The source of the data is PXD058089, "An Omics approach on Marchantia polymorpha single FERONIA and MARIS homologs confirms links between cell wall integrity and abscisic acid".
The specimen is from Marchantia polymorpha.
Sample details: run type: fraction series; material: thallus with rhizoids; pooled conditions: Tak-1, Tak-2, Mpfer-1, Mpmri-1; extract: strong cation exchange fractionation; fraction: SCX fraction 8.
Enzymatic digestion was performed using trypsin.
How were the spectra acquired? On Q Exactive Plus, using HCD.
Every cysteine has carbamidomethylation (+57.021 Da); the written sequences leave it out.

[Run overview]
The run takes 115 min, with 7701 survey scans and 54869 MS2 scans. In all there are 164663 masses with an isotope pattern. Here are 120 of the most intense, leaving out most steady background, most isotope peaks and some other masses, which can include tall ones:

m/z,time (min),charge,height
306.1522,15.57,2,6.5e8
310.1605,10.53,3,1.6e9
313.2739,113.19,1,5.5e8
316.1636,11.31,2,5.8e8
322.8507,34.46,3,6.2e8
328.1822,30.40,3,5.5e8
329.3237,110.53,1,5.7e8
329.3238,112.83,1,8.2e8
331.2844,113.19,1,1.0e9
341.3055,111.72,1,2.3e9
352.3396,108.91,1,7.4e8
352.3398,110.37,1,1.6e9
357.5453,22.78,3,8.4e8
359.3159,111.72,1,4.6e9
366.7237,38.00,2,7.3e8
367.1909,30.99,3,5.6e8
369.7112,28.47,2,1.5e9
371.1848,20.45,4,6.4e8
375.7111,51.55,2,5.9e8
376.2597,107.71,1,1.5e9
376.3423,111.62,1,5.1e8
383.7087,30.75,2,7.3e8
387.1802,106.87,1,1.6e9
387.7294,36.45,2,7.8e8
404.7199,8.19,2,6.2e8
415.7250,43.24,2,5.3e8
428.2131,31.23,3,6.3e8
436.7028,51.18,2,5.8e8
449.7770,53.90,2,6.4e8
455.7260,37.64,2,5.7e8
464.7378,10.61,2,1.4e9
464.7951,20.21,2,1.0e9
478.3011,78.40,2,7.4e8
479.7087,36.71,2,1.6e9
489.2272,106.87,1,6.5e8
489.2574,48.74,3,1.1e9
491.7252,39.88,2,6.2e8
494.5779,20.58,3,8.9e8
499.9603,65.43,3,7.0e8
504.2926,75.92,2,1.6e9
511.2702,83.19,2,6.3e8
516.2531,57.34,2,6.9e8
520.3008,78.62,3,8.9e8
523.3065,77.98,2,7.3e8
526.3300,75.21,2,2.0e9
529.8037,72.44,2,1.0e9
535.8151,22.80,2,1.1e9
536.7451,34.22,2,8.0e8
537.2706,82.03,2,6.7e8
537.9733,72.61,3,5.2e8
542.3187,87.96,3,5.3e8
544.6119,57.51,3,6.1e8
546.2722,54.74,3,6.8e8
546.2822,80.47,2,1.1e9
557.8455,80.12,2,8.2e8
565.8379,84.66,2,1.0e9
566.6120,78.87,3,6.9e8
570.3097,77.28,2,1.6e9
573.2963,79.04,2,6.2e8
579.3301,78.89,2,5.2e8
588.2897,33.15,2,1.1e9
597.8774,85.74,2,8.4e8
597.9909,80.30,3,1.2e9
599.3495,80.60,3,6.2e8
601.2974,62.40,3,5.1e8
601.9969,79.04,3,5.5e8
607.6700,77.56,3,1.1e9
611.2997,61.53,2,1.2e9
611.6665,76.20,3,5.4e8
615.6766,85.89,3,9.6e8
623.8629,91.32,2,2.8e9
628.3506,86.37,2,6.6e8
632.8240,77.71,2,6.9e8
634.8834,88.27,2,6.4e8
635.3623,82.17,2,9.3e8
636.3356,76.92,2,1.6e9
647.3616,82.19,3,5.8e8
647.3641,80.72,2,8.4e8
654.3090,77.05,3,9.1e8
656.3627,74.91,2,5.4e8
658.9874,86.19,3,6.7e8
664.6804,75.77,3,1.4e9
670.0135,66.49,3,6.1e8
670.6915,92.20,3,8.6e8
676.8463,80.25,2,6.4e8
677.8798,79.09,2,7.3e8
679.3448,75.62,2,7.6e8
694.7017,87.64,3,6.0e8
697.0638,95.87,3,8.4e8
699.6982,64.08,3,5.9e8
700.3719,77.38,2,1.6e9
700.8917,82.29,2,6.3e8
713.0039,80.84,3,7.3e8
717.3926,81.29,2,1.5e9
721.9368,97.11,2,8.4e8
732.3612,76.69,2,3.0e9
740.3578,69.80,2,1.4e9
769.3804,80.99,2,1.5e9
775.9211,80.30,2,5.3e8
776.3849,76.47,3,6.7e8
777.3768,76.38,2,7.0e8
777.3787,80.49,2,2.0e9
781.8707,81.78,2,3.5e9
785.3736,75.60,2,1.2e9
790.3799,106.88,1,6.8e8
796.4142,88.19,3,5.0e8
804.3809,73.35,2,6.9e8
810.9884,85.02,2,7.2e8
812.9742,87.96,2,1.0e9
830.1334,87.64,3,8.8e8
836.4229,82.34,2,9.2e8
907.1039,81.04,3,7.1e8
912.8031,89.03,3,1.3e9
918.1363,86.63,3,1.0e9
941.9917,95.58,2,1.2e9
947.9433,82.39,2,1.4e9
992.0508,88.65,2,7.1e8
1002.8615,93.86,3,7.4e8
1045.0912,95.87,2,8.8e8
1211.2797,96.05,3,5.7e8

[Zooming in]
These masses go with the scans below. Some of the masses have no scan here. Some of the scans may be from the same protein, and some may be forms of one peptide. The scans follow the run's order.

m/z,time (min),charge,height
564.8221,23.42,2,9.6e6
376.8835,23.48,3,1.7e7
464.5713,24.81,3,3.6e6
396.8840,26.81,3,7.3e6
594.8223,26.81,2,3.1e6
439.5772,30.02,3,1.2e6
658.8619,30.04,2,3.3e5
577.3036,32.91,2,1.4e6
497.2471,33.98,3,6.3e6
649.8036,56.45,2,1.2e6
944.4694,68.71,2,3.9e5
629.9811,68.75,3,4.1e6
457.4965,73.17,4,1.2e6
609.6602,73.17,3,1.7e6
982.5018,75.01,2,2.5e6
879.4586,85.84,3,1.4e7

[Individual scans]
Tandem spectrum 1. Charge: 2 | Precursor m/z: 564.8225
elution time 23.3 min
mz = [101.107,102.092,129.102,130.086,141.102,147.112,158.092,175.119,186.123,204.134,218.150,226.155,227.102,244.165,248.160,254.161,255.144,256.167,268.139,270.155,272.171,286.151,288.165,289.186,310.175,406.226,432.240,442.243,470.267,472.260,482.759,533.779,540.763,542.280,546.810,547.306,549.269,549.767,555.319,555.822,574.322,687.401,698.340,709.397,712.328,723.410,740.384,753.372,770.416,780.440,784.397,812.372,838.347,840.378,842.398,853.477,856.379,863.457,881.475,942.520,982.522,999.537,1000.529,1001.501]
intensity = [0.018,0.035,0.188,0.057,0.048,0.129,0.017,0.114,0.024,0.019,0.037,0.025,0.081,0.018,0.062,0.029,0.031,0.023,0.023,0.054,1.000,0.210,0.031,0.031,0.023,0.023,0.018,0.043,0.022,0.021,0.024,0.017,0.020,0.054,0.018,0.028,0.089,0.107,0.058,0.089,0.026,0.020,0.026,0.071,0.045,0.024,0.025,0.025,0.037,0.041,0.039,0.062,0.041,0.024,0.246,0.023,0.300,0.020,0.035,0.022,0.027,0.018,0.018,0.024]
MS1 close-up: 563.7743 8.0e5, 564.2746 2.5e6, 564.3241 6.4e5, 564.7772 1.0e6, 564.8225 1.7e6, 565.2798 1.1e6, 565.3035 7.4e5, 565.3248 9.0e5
Interpreted peaks: 147.112 [y1 +K]; 248.160 [y2 +T]; 406.226 [y4 +GT]; 574.322 [y6 +PA]; 687.401 [y7 +I]; 442.243 [b4]; 555.319 [b5 +I]; 723.410 [b7 +PA]; 780.440 [b8 +G]; 881.475 [b9 +T]; 982.522 [b10 +T]; 129.102 [y1-H2O]; 130.086 [y1-NH3]; 863.457 [b9-H2O]; 432.240 [b9-H2O^2+]; 482.759 [b10-H2O^2+]; 555.822 [precursor-H2O^2+]; 101.107 [imm. K]
Call: IRGDIPAGTTK
Match probability: 99%
Source protein: FAD-binding FR-type domain-containing protein (Mp_1g22640, A0AAF6AT68)

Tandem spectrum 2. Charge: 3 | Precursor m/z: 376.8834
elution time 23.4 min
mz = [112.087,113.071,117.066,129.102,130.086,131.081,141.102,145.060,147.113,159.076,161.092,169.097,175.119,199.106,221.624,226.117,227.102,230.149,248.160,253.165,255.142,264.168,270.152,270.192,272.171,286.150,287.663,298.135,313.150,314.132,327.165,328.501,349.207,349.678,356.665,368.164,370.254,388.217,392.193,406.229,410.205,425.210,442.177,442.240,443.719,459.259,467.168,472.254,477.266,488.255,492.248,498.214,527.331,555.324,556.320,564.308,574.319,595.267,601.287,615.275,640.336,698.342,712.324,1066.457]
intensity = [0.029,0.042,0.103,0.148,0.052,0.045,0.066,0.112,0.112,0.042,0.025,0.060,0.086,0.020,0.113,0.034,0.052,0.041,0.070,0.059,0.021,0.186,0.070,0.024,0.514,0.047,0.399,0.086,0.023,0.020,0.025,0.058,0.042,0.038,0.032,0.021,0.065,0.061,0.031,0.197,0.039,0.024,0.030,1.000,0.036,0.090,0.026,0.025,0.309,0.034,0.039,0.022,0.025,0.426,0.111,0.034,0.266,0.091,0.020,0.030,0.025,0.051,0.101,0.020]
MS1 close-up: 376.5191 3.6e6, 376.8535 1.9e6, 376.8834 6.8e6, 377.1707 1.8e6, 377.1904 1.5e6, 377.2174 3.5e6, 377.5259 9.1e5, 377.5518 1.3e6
Same neutral mass as scan 1, in a different charge state and at about the same time. The peaks in common include that scan's b4, b5, y1, y2, y4 and y6.
Interpreted peaks: 147.113 [y1 +K]; 248.160 [y2 +T]; 349.207 [y3 +T]; 406.229 [y4 +G]; 477.266 [y5 +A]; 574.319 [y6 +P]; 287.663 [y6^2+]; 270.192 [b2 +IR]; 442.240 [b4 +GD]; 221.624 [b4^2+]; 555.324 [b5 +I]; 129.102 [y1-H2O]; 130.086 [y1-NH3]; 230.149 [y2-H2O]; 388.217 [y4-H2O]; 459.259 [y5-H2O]; 253.165 [b2-NH3]; 425.210 [b4-NH3]; 527.331 [a5]; 131.081 [int. GT-CO]; 141.102 [int. PA-CO]; 159.076 [int. GT]; 169.097 [int. PA]; 226.117 [int. PAG]; 327.165 [int. PAGT]; 112.087 [imm. R-NH3]
Call: IRGDIPAGTTK
Match probability: 99%
Source protein: FAD-binding FR-type domain-containing protein (Mp_1g22640, A0AAF6AT68)

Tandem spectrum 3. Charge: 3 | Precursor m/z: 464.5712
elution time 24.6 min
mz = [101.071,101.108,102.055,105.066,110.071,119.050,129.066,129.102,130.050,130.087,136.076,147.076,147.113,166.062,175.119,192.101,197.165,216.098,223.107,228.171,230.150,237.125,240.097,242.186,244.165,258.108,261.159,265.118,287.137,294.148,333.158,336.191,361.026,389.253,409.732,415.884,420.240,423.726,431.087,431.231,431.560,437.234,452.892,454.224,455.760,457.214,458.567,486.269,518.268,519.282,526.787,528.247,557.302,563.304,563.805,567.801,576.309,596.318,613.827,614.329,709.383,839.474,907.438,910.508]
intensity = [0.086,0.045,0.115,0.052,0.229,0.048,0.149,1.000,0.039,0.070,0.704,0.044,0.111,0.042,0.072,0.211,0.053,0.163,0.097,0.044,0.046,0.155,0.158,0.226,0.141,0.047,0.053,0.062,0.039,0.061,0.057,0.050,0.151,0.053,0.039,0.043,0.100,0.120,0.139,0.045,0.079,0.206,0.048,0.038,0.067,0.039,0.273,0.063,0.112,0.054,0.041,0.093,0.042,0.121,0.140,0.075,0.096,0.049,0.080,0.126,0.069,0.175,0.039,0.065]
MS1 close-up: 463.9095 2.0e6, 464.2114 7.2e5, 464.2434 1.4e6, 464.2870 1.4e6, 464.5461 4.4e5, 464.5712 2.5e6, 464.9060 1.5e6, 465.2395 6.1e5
Interpreted peaks: 147.113 [y1 +K]; 294.148 [y2 +M(ox)]; 457.214 [y3 +Y]; 528.247 [y4 +A]; 333.158 [y5^2+ +H]; 907.438 [y7 +LE]; 454.224 [y7^2+]; 518.268 [y8^2+ +K]; 567.801 [y9^2+ +V]; 258.108 [b2 +EQ]; 129.102 [y1-H2O]; 130.087 [y1-NH3]; 230.150 [y2-CH4SO]; 486.269 [y8-CH4SO^2+]; 240.097 [b2-H2O]; 709.383 [b6-H2O]; 423.726 [b7-H2O^2+]; 102.055 [a1]; 458.567 [precursor-H2O^3+]; 101.071 [imm. Q]; 101.108 [imm. K]; 110.071 [imm. H]; 136.076 [imm. Y]
Call: EQVKLEHAYM(ox)K
Match probability: 99%
Source protein: FAD-binding FR-type domain-containing protein (Mp_1g22640, A0AAF6AT68)

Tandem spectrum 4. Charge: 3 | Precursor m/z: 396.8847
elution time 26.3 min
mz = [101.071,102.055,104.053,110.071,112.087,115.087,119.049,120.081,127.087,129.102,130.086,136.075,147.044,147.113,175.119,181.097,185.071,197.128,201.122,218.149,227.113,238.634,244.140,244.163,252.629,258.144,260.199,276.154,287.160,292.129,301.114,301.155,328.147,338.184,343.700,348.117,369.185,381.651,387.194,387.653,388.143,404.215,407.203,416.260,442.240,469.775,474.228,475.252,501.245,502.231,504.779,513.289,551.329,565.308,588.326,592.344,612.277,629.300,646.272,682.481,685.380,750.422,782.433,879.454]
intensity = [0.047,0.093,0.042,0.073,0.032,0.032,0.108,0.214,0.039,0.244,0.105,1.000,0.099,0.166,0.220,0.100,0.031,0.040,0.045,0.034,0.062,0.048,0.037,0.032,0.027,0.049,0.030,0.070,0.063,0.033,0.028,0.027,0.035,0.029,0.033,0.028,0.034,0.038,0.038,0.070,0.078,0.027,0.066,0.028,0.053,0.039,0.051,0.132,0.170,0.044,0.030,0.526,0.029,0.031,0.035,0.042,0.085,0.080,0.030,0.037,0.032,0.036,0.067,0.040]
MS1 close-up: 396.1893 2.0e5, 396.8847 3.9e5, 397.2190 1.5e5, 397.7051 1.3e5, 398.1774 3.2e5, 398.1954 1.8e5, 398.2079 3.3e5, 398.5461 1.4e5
Interpreted peaks: 147.113 [y1 +K]; 276.154 [y2 +E]; 404.215 [y3 +Q]; 475.252 [y4 +A]; 588.326 [y5 +L]; 685.380 [y6 +P]; 782.433 [y7 +P]; 469.775 [y8^2+ +R]; 513.289 [y9^2+ +S]; 407.203 [b3 +YSR]; 252.629 [b4^2+ +P]; 301.155 [b5^2+ +P]; 129.102 [y1-H2O]; 130.086 [y1-NH3]; 258.144 [y2-H2O]; 387.194 [y3-NH3]; 504.779 [y9-NH3^2+]; 244.140 [int. SR]; 101.071 [imm. Q]; 102.055 [imm. E]; 112.087 [imm. R-NH3]; 136.075 [imm. Y]
Call: YSRPPLAQEK
Match probability: 99%
Source protein: Uncharacterized protein (AXG93_2543s1150, A0A176VP09)

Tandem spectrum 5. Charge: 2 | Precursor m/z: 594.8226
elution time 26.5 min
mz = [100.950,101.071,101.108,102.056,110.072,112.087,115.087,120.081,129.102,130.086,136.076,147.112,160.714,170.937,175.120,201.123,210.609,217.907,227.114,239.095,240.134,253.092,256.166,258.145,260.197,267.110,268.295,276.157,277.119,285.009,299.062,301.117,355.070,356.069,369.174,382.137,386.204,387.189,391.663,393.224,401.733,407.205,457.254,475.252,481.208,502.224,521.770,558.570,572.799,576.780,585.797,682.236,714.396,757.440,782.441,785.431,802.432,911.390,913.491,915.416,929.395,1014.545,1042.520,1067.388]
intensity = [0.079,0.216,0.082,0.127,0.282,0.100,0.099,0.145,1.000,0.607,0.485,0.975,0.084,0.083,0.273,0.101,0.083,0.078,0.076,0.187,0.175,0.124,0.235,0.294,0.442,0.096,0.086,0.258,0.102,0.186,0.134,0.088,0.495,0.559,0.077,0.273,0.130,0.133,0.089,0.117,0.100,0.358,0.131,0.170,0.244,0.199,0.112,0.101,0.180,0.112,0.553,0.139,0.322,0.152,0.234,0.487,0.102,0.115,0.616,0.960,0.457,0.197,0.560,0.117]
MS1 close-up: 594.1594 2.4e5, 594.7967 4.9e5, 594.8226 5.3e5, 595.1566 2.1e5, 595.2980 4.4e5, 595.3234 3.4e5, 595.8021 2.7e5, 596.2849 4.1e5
Same neutral mass as scan 4, in a different charge state and at about the same time. The peaks in common include that scan's b3, y1, y2, y4 and y7.
Interpreted peaks: 147.112 [y1 +K]; 276.157 [y2 +E]; 475.252 [y4 +AQ]; 782.441 [y7 +PPL]; 407.205 [b3 +YSR]; 714.396 [b6 +PPL]; 785.431 [b7 +A]; 393.224 [b7^2+]; 913.491 [b8 +Q]; 457.254 [b8^2+]; 1042.520 [b9 +E]; 521.770 [b9^2+]; 129.102 [y1-H2O]; 130.086 [y1-NH3]; 258.145 [y2-H2O]; 386.204 [y3-H2O]; 387.189 [y3-NH3]; 757.440 [a7]; 1014.545 [a9]; 101.071 [imm. Q]; 101.108 [imm. K]; 102.056 [imm. E]; 112.087 [imm. R-NH3]; 136.076 [imm. Y]
Call: YSRPPLAQEK
Match probability: 99%
Source protein: Uncharacterized protein (AXG93_2543s1150, A0A176VP09)

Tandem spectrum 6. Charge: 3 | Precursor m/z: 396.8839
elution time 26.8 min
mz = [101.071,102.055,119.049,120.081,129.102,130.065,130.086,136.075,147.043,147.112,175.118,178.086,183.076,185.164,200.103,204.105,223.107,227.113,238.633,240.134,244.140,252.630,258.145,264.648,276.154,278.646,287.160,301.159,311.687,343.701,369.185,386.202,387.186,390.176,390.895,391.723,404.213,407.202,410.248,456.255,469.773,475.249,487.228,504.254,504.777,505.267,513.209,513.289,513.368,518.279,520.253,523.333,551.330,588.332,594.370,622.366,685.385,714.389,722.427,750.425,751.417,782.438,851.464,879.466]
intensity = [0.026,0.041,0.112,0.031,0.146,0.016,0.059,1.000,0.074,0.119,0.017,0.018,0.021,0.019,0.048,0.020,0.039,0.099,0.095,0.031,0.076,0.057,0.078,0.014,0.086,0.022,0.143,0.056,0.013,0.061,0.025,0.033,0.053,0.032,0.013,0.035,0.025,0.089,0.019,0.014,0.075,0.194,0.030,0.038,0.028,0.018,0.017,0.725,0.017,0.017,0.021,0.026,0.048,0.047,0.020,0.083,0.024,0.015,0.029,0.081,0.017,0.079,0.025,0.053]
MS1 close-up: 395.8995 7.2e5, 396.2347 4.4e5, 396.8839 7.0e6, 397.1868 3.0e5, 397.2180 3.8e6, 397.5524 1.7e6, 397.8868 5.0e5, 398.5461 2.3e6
The same neutral mass as scan 5, in a different charge state and at about the same time. The peaks in common include that scan's b3, b6, y1, y2, y4 and y7.
Interpreted peaks: 147.112 [y1 +K]; 276.154 [y2 +E]; 404.213 [y3 +Q]; 475.249 [y4 +A]; 588.332 [y5 +L]; 685.385 [y6 +P]; 782.438 [y7 +P]; 391.723 [y7^2+]; 469.773 [y8^2+ +R]; 513.289 [y9^2+ +S]; 407.202 [b3 +YSR]; 204.105 [b3^2+]; 504.254 [b4 +P]; 252.630 [b4^2+]; 301.159 [b5^2+ +P]; 714.389 [b6 +L]; 129.102 [y1-H2O]; 130.086 [y1-NH3]; 258.145 [y2-H2O]; 386.202 [y3-H2O]; 387.186 [y3-NH3]; 504.777 [y9-NH3^2+]; 390.176 [b3-NH3]; 487.228 [b4-NH3]; 223.107 [a2]; 200.103 [int. AQ]; 244.140 [int. SR]; 101.071 [imm. Q]; 102.055 [imm. E]; 136.075 [imm. Y]
Call: YSRPPLAQEK
Match probability: 99%
Source protein: Uncharacterized protein (AXG93_2543s1150, A0A176VP09)

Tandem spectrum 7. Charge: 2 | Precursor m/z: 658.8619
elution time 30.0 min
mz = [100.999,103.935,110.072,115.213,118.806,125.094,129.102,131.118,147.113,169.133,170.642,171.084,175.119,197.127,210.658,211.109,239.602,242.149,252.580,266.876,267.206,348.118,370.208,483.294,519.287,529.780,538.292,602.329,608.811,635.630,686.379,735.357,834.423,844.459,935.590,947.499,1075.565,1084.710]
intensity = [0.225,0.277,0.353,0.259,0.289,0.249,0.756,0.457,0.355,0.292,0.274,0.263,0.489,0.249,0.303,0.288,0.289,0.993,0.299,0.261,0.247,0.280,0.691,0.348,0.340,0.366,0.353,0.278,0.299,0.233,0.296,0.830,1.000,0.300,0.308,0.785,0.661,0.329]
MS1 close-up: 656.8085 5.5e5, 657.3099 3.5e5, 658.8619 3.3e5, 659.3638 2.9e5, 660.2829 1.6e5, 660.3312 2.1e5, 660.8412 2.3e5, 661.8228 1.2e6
Interpreted peaks: 147.113 [y1 +K]; 519.287 [y4 +SER]; 735.357 [y6 +TD]; 834.423 [y7 +V]; 947.499 [y8 +L]; 1075.565 [y9 +Q]; 538.292 [y9^2+]; 602.329 [y10^2+ +Q]; 242.149 [b2 +LQ]; 370.208 [b3 +Q]; 483.294 [b4 +L]; 129.102 [y1-H2O]; 529.780 [y9-NH3^2+]
Call: LQQLVTDSERK
Match probability: 99%
Source protein: CDK5RAP3-like protein (AXG93_1520s1330, A0A176VGC1)

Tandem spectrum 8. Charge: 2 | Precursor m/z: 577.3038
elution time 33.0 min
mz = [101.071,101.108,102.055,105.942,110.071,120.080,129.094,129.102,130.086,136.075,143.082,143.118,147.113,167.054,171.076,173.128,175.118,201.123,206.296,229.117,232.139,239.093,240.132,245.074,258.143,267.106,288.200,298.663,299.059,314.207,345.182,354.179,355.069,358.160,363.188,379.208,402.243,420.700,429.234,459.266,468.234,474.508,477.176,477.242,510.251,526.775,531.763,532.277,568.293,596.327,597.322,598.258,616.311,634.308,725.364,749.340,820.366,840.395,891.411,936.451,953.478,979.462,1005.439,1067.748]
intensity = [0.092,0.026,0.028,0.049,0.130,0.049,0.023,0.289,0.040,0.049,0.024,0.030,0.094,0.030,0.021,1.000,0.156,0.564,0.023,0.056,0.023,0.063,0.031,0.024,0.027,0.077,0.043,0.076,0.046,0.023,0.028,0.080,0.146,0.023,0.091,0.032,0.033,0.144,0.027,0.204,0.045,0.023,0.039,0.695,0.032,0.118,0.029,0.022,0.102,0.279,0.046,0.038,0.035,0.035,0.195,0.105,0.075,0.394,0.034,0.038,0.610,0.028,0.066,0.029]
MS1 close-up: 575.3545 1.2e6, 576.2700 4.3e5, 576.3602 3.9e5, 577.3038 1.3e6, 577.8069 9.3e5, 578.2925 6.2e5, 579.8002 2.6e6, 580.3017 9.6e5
Interpreted peaks: 175.118 [y1 +R]; 288.200 [y2 +I]; 402.243 [y3 +N]; 459.266 [y4 +G]; 596.327 [y5 +H]; 298.663 [y5^2+]; 725.364 [y6 +E]; 363.188 [y6^2+]; 840.395 [y7 +D]; 420.700 [y7^2+]; 953.478 [y8 +L]; 477.242 [y8^2+]; 526.775 [y9^2+ +V]; 201.123 [b2 +TV]; 314.207 [b3 +L]; 429.234 [b4 +D]; 354.179 [y6-H2O^2+]; 936.451 [y8-NH3]; 468.234 [y8-H2O^2+]; 173.128 [a2]; 568.293 [precursor-H2O^2+]; 229.117 [int. LD]; 267.106 [int. EH]; 358.160 [int. LDE]; 102.055 [imm. E]; 110.071 [imm. H]
Call: TVLDEHGNIR
Match probability: 99%
Source protein: C2 domain-containing protein (Mp_1g00850, A0AAF6AK36)

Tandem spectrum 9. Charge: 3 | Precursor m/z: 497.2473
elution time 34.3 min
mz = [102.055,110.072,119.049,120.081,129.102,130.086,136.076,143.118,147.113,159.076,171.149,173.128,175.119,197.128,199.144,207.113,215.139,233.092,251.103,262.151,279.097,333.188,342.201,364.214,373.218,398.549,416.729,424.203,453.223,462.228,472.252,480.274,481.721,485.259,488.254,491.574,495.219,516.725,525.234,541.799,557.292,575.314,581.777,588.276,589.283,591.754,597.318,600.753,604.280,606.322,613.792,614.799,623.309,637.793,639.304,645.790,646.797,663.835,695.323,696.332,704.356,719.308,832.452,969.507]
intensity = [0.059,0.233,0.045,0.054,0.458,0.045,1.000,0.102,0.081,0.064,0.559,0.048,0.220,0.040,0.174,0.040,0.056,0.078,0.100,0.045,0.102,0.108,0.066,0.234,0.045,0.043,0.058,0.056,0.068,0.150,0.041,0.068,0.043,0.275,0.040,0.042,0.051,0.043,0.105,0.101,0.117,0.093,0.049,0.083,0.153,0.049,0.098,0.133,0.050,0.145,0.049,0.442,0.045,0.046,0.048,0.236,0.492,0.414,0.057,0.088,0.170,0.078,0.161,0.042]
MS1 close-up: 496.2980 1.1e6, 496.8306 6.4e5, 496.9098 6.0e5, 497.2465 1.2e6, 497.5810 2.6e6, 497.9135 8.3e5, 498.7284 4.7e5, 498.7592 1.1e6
Interpreted peaks: 175.119 [y1 +R]; 262.151 [y2 +S]; 333.188 [y3 +A]; 462.228 [y4 +E]; 575.314 [y5 +I]; 704.356 [y6 +E]; 832.452 [y7 +K]; 416.729 [y7^2+]; 969.507 [y8 +H]; 485.259 [y8^2+]; 541.799 [y9^2+ +L]; 606.322 [y10^2+ +E]; 663.835 [y11^2+ +D]; 279.097 [b2 +YD]; 614.799 [b10^2+]; 597.318 [y10-H2O^2+]; 251.103 [a2]; 491.574 [precursor-NH3^3+]; 159.076 [int. AS]; 495.219 [int. DELH]; 102.055 [imm. E]; 110.072 [imm. H]; 136.076 [imm. Y]
Call: YDELHKEIEASR
Match probability: 99%
Source protein: C2 domain-containing protein (Mp_1g00850, A0AAF6AK36)

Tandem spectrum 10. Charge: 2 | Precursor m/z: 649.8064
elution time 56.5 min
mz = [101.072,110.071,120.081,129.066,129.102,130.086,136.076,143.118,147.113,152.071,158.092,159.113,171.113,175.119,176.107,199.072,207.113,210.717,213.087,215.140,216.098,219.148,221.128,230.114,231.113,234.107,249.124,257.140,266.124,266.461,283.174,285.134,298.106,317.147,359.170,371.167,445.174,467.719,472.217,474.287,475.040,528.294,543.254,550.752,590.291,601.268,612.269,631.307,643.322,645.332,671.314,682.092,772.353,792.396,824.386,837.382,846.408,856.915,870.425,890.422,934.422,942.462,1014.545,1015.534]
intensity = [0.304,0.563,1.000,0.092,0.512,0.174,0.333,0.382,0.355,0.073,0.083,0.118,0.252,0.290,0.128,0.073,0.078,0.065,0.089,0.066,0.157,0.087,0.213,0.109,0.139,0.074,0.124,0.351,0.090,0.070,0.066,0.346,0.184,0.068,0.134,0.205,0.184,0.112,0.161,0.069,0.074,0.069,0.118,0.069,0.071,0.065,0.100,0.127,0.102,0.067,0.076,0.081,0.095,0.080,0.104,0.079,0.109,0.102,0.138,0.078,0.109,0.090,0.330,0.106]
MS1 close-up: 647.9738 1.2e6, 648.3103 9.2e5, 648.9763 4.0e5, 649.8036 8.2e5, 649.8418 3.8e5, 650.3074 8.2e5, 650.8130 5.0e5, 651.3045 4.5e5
Interpreted peaks: -
Call: not identified

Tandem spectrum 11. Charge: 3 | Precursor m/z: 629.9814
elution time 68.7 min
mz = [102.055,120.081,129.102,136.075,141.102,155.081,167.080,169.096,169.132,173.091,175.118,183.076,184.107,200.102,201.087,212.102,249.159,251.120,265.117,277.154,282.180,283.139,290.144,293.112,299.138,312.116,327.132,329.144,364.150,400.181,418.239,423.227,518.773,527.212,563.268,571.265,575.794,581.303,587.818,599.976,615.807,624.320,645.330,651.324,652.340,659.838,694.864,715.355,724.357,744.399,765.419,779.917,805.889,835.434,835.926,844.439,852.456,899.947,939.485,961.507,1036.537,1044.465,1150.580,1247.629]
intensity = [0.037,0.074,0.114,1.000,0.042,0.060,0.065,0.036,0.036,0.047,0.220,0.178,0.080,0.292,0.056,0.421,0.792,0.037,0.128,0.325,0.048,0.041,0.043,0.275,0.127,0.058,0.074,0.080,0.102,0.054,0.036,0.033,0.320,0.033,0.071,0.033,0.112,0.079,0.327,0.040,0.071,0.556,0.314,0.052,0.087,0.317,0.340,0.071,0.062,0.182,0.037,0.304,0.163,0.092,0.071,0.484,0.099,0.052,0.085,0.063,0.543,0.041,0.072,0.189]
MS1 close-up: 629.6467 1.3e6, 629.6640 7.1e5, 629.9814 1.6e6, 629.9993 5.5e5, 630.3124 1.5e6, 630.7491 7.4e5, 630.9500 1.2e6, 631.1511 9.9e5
Interpreted peaks: 175.118 [y1 +R]; 290.144 [y2 +D]; 418.239 [y3 +K]; 581.303 [y4 +Y]; 652.340 [y5 +A]; 765.419 [y6 +L]; 852.456 [y7 +S]; 939.485 [y8 +S]; 1036.537 [y9 +P]; 518.773 [y9^2+]; 1150.580 [y10 +N]; 575.794 [y10^2+]; 1247.629 [y11 +P]; 624.320 [y11^2+]; 659.838 [y12^2+ +A]; 724.357 [y13^2+ +E]; 805.889 [y14^2+ +Y]; 277.154 [b2 +LY]; 835.434 [y7-NH3]; 615.807 [y11-NH3^2+]; 651.324 [y12-NH3^2+]; 715.355 [y13-H2O^2+]; 249.159 [a2]; 141.102 [int. AP-CO]; 169.096 [int. AP]; 173.091 [int. EA-CO]; 183.076 [int. EA-H2O]; 184.107 [int. PN-CO]; 201.087 [int. EA]; 212.102 [int. PN]; 265.117 [int. YE-CO]; 283.139 [int. APN]; 293.112 [int. YE]; 299.138 [int. YY-CO]; 327.132 [int. YY]; 364.150 [int. YEA]; 527.212 [int. YYEA]; 102.055 [imm. E]; 136.075 [imm. Y]
Call: LYYEAPNPSSLAYKDR picked at isotope +1
Match probability: 99%
Source protein: FAD-binding FR-type domain-containing protein (Mp_1g22640, A0AAF6AT68)

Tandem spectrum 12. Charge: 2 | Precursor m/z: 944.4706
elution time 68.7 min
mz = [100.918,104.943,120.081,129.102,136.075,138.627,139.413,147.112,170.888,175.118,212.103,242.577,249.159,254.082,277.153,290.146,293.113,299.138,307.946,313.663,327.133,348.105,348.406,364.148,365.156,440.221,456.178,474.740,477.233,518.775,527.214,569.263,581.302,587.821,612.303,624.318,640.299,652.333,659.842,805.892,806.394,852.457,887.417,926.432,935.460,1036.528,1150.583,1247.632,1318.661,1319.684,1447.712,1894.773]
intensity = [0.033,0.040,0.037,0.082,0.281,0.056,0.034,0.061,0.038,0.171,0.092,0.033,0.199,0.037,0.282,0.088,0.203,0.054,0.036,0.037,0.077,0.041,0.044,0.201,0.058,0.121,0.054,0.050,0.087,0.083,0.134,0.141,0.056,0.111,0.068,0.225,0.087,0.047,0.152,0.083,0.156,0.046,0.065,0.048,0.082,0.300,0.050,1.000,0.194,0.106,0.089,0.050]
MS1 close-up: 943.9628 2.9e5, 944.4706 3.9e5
Interpreted peaks: 175.118 [y1 +R]; 290.146 [y2 +D]; 581.302 [y4 +YK]; 652.333 [y5 +A]; 852.457 [y7 +SL]; 1036.528 [y9 +PS]; 518.775 [y9^2+]; 1150.583 [y10 +N]; 1247.632 [y11 +P]; 624.318 [y11^2+]; 1318.661 [y12 +A]; 659.842 [y12^2+]; 1447.712 [y13 +E]; 805.892 [y14^2+ +Y]; 887.417 [y15^2+ +Y]; 277.153 [b2 +LY]; 440.221 [b3 +Y]; 569.263 [b4 +E]; 640.299 [b5 +A]; 249.159 [a2]; 612.303 [a5]; 935.460 [precursor-NH3^2+]; 212.103 [int. PN]; 293.113 [int. YE]; 299.138 [int. YY-CO]; 327.133 [int. YY]; 364.148 [int. YEA]; 456.178 [int. YYE]; 527.214 [int. YYEA]; 136.075 [imm. Y]; 806.394 [y14^2+ iso1]
Call: LYYEAPNPSSLAYKDR picked at isotope +1
Match probability: 99%
Source protein: FAD-binding FR-type domain-containing protein (Mp_1g22640, A0AAF6AT68)

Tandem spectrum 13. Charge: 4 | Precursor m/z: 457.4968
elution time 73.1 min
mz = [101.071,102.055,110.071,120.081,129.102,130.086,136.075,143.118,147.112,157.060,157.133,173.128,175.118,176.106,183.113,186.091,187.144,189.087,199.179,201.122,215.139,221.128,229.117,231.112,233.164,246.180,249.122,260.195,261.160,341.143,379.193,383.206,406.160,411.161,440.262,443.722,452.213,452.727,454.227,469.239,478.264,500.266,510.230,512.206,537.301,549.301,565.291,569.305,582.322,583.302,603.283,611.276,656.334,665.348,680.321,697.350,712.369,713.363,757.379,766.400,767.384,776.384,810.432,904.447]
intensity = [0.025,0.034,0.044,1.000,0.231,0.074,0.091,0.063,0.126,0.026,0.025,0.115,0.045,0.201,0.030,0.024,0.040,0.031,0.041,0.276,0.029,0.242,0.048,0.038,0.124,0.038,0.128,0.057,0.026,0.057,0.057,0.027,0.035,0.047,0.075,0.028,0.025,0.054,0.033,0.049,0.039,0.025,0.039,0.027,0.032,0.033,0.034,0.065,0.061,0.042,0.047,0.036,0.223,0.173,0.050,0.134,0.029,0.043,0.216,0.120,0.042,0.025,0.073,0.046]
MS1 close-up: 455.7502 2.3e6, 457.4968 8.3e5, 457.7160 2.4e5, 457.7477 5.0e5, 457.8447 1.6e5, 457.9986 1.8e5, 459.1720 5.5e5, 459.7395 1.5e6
Interpreted peaks: 147.112 [y1 +K]; 246.180 [y2 +V]; 440.262 [y4 +GH]; 569.305 [y5 +E]; 656.334 [y6 +S]; 757.379 [y7 +T]; 379.193 [y7^2+]; 904.447 [y8 +F]; 452.727 [y8^2+]; 229.117 [b2 +DI]; 583.302 [b5 +KPE]; 697.350 [b6 +N]; 810.432 [b7 +I]; 129.102 [y1-H2O]; 130.086 [y1-NH3]; 443.722 [y8-H2O^2+]; 500.266 [y9-H2O^2+]; 565.291 [b5-H2O]; 680.321 [b6-NH3]; 201.122 [a2]; 189.087 [int. TS]; 221.128 [int. FT-CO]; 231.112 [int. FT-H2O]; 233.164 [int. LF-CO]; 249.122 [int. FT]; 261.160 [int. LF]; 341.143 [int. PEN]; 411.161 [int. SEGH]; 454.227 [int. PENI]; 469.239 [int. KPEN]; 102.055 [imm. E]; 110.071 [imm. H]; 120.081 [imm. F]
Call: DIKPENILFTSEGHVK
Match probability: 99%
Source protein: non-specific serine/threonine protein kinase (AXG93_4773s1260, A0A176WKJ5)

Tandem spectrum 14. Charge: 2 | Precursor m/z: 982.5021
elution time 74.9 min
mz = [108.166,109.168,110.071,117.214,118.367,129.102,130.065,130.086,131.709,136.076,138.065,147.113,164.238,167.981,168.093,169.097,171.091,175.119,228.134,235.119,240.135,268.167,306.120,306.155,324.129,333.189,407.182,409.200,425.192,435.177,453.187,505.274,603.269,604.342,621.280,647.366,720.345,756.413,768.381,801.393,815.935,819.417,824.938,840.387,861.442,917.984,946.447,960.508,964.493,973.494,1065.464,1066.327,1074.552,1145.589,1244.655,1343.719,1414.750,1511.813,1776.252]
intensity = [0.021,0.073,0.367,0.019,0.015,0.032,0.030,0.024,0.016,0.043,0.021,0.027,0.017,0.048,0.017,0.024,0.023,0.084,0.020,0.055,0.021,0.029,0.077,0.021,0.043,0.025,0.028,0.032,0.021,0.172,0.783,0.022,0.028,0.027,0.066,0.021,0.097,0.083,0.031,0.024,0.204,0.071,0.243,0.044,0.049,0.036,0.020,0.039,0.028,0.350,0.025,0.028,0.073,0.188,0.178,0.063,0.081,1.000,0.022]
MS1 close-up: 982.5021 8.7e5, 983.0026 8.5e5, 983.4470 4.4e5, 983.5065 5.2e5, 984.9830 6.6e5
Interpreted peaks: 175.119 [y1 +R]; 333.189 [y3 +GT]; 505.274 [y5 +AT]; 604.342 [y6 +V]; 861.442 [y8 +QE]; 960.508 [y9 +V]; 1074.552 [y10 +N]; 1145.589 [y11 +A]; 1244.655 [y12 +V]; 1343.719 [y13 +V]; 1414.750 [y14 +A]; 1511.813 [y15 +P]; 756.413 [y15^2+]; 824.938 [y16^2+ +H]; 917.984 [y17^2+ +W]; 453.187 [b3 +EWH]; 621.280 [b5 +PA]; 720.345 [b6 +V]; 819.417 [b7 +V]; 815.935 [y16-H2O^2+]; 435.177 [b3-H2O]; 603.269 [b5-H2O]; 801.393 [b7-H2O]; 425.192 [a3]; 973.494 [precursor-H2O^2+]; 169.097 [int. PA]; 228.134 [int. VQ]; 235.119 [int. HP]; 268.167 [int. PAV]; 306.155 [int. HPA]; 110.071 [imm. H]
Call: EWHPAVVANVQEVATGTR
Match probability: 99%
Source protein: FAD-binding FR-type domain-containing protein (Mp_1g22640, A0AAF6AT68)

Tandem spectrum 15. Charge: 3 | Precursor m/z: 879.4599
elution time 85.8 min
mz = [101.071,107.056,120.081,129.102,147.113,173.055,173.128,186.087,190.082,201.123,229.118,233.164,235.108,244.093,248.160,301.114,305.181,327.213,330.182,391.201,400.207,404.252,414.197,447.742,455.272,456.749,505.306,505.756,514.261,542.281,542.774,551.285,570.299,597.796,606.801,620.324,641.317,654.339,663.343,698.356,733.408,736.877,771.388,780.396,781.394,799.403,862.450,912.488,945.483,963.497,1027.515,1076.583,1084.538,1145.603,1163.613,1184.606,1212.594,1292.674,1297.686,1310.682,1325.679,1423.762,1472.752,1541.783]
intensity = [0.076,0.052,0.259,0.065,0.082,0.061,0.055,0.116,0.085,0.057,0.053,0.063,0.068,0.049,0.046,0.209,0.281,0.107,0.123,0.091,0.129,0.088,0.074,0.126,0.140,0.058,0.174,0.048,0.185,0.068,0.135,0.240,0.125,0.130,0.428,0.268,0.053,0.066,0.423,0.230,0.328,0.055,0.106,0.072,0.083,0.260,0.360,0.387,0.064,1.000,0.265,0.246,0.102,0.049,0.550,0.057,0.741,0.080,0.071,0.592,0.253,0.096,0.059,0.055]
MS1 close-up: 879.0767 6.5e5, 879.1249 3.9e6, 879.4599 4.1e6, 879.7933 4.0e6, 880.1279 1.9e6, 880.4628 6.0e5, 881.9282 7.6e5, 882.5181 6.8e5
Interpreted peaks: 147.113 [y1 +K]; 248.160 [y2 +T]; 305.181 [y3 +G]; 404.252 [y4 +V]; 620.324 [y6 +DT]; 733.408 [y7 +I]; 862.450 [y8 +E]; 963.497 [y9 +T]; 1076.583 [y10 +I]; 1163.613 [y11 +S]; 1310.682 [y12 +F]; 1423.762 [y13 +I]; 327.213 [b3 +RAV]; 455.272 [b4 +Q]; 570.299 [b5 +D]; 698.356 [b6 +Q]; 799.403 [b7 +T]; 400.207 [b7^2+]; 912.488 [b8 +L]; 456.749 [b8^2+]; 1027.515 [b9 +D]; 514.261 [b9^2+]; 1084.538 [b10 +G]; 542.774 [b10^2+]; 1212.594 [b11 +Q]; 606.801 [b11^2+]; 1325.679 [b12 +I]; 663.343 [b12^2+]; 1472.752 [b13 +F]; 736.877 [b13^2+]; 780.396 [b14^2+ +S]; 129.102 [y1-H2O]; 945.483 [y9-H2O]; 1145.603 [y11-H2O]; 1292.674 [y12-H2O]; 781.394 [b7-H2O]; 391.201 [b7-H2O^2+]; 447.742 [b8-H2O^2+]; 597.796 [b11-H2O^2+]; 654.339 [b12-H2O^2+]; 771.388 [b14-H2O^2+]; 1184.606 [a11]; 1297.686 [a12]; 173.055 [int. DG]; 173.128 [int. SI-CO]; 186.087 [int. GQ]; 201.123 [int. SI]; 229.118 [int. LD]; 235.108 [int. FS]; 244.093 [int. QD]; 301.114 [int. DGQ]; 414.197 [int. AVQD]; 101.071 [imm. Q]; 120.081 [imm. F]
Call: RAVQDQTLDGQIFSITEIDTVGTK picked at isotope +1
Match probability: 99%
Source protein: FAD-binding FR-type domain-containing protein (Mp_1g22640, A0AAF6AT68)

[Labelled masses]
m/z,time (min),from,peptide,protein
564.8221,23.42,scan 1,IRGDIPAGTTK,FAD-binding FR-type domain-containing protein (A0AAF6AT68)
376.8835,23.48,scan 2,IRGDIPAGTTK,FAD-binding FR-type domain-containing protein (A0AAF6AT68)
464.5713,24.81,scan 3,EQVKLEHAYM(ox)K,FAD-binding FR-type domain-containing protein (A0AAF6AT68)
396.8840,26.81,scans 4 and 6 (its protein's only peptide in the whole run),YSRPPLAQEK,Uncharacterized protein (A0A176VP09) (rests on one peptide)
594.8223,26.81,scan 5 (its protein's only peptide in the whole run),YSRPPLAQEK,Uncharacterized protein (A0A176VP09) (rests on one peptide)
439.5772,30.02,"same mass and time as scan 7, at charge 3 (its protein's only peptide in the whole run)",LQQLVTDSERK,CDK5RAP3-like protein (A0A176VGC1) (rests on one peptide)
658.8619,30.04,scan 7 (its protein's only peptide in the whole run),LQQLVTDSERK,CDK5RAP3-like protein (A0A176VGC1) (rests on one peptide)
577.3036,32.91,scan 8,TVLDEHGNIR,C2 domain-containing protein (A0AAF6AK36)
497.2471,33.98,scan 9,YDELHKEIEASR,C2 domain-containing protein (A0AAF6AK36)
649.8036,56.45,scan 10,no label,-
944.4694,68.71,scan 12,LYYEAPNPSSLAYKDR picked at isotope +1,FAD-binding FR-type domain-containing protein (A0AAF6AT68)
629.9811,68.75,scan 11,LYYEAPNPSSLAYKDR picked at isotope +1,FAD-binding FR-type domain-containing protein (A0AAF6AT68)
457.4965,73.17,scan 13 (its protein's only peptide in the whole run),DIKPENILFTSEGHVK,non-specific serine/threonine protein kinase (A0A176WKJ5) (rests on one peptide)
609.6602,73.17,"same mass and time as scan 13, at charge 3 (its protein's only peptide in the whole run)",DIKPENILFTSEGHVK,non-specific serine/threonine protein kinase (A0A176WKJ5) (rests on one peptide)
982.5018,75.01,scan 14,EWHPAVVANVQEVATGTR,FAD-binding FR-type domain-containing protein (A0AAF6AT68)
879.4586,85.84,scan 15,RAVQDQTLDGQIFSITEIDTVGTK picked at isotope +1,FAD-binding FR-type domain-containing protein (A0AAF6AT68)

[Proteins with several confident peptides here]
- Scans 1, 2, 3, 11, 12, 14 and 15: 5 peptides of FAD-binding FR-type domain-containing protein (Mp_1g22640, A0AAF6AT68). These scans cover residues 75-116, 127-137, 173-183 and 276-291 of its 372 residues.
- Scans 8 and 9: 2 peptides of C2 domain-containing protein (Mp_1g00850, A0AAF6AK36). These scans cover residues 86-95 and 396-407 of its 672 residues.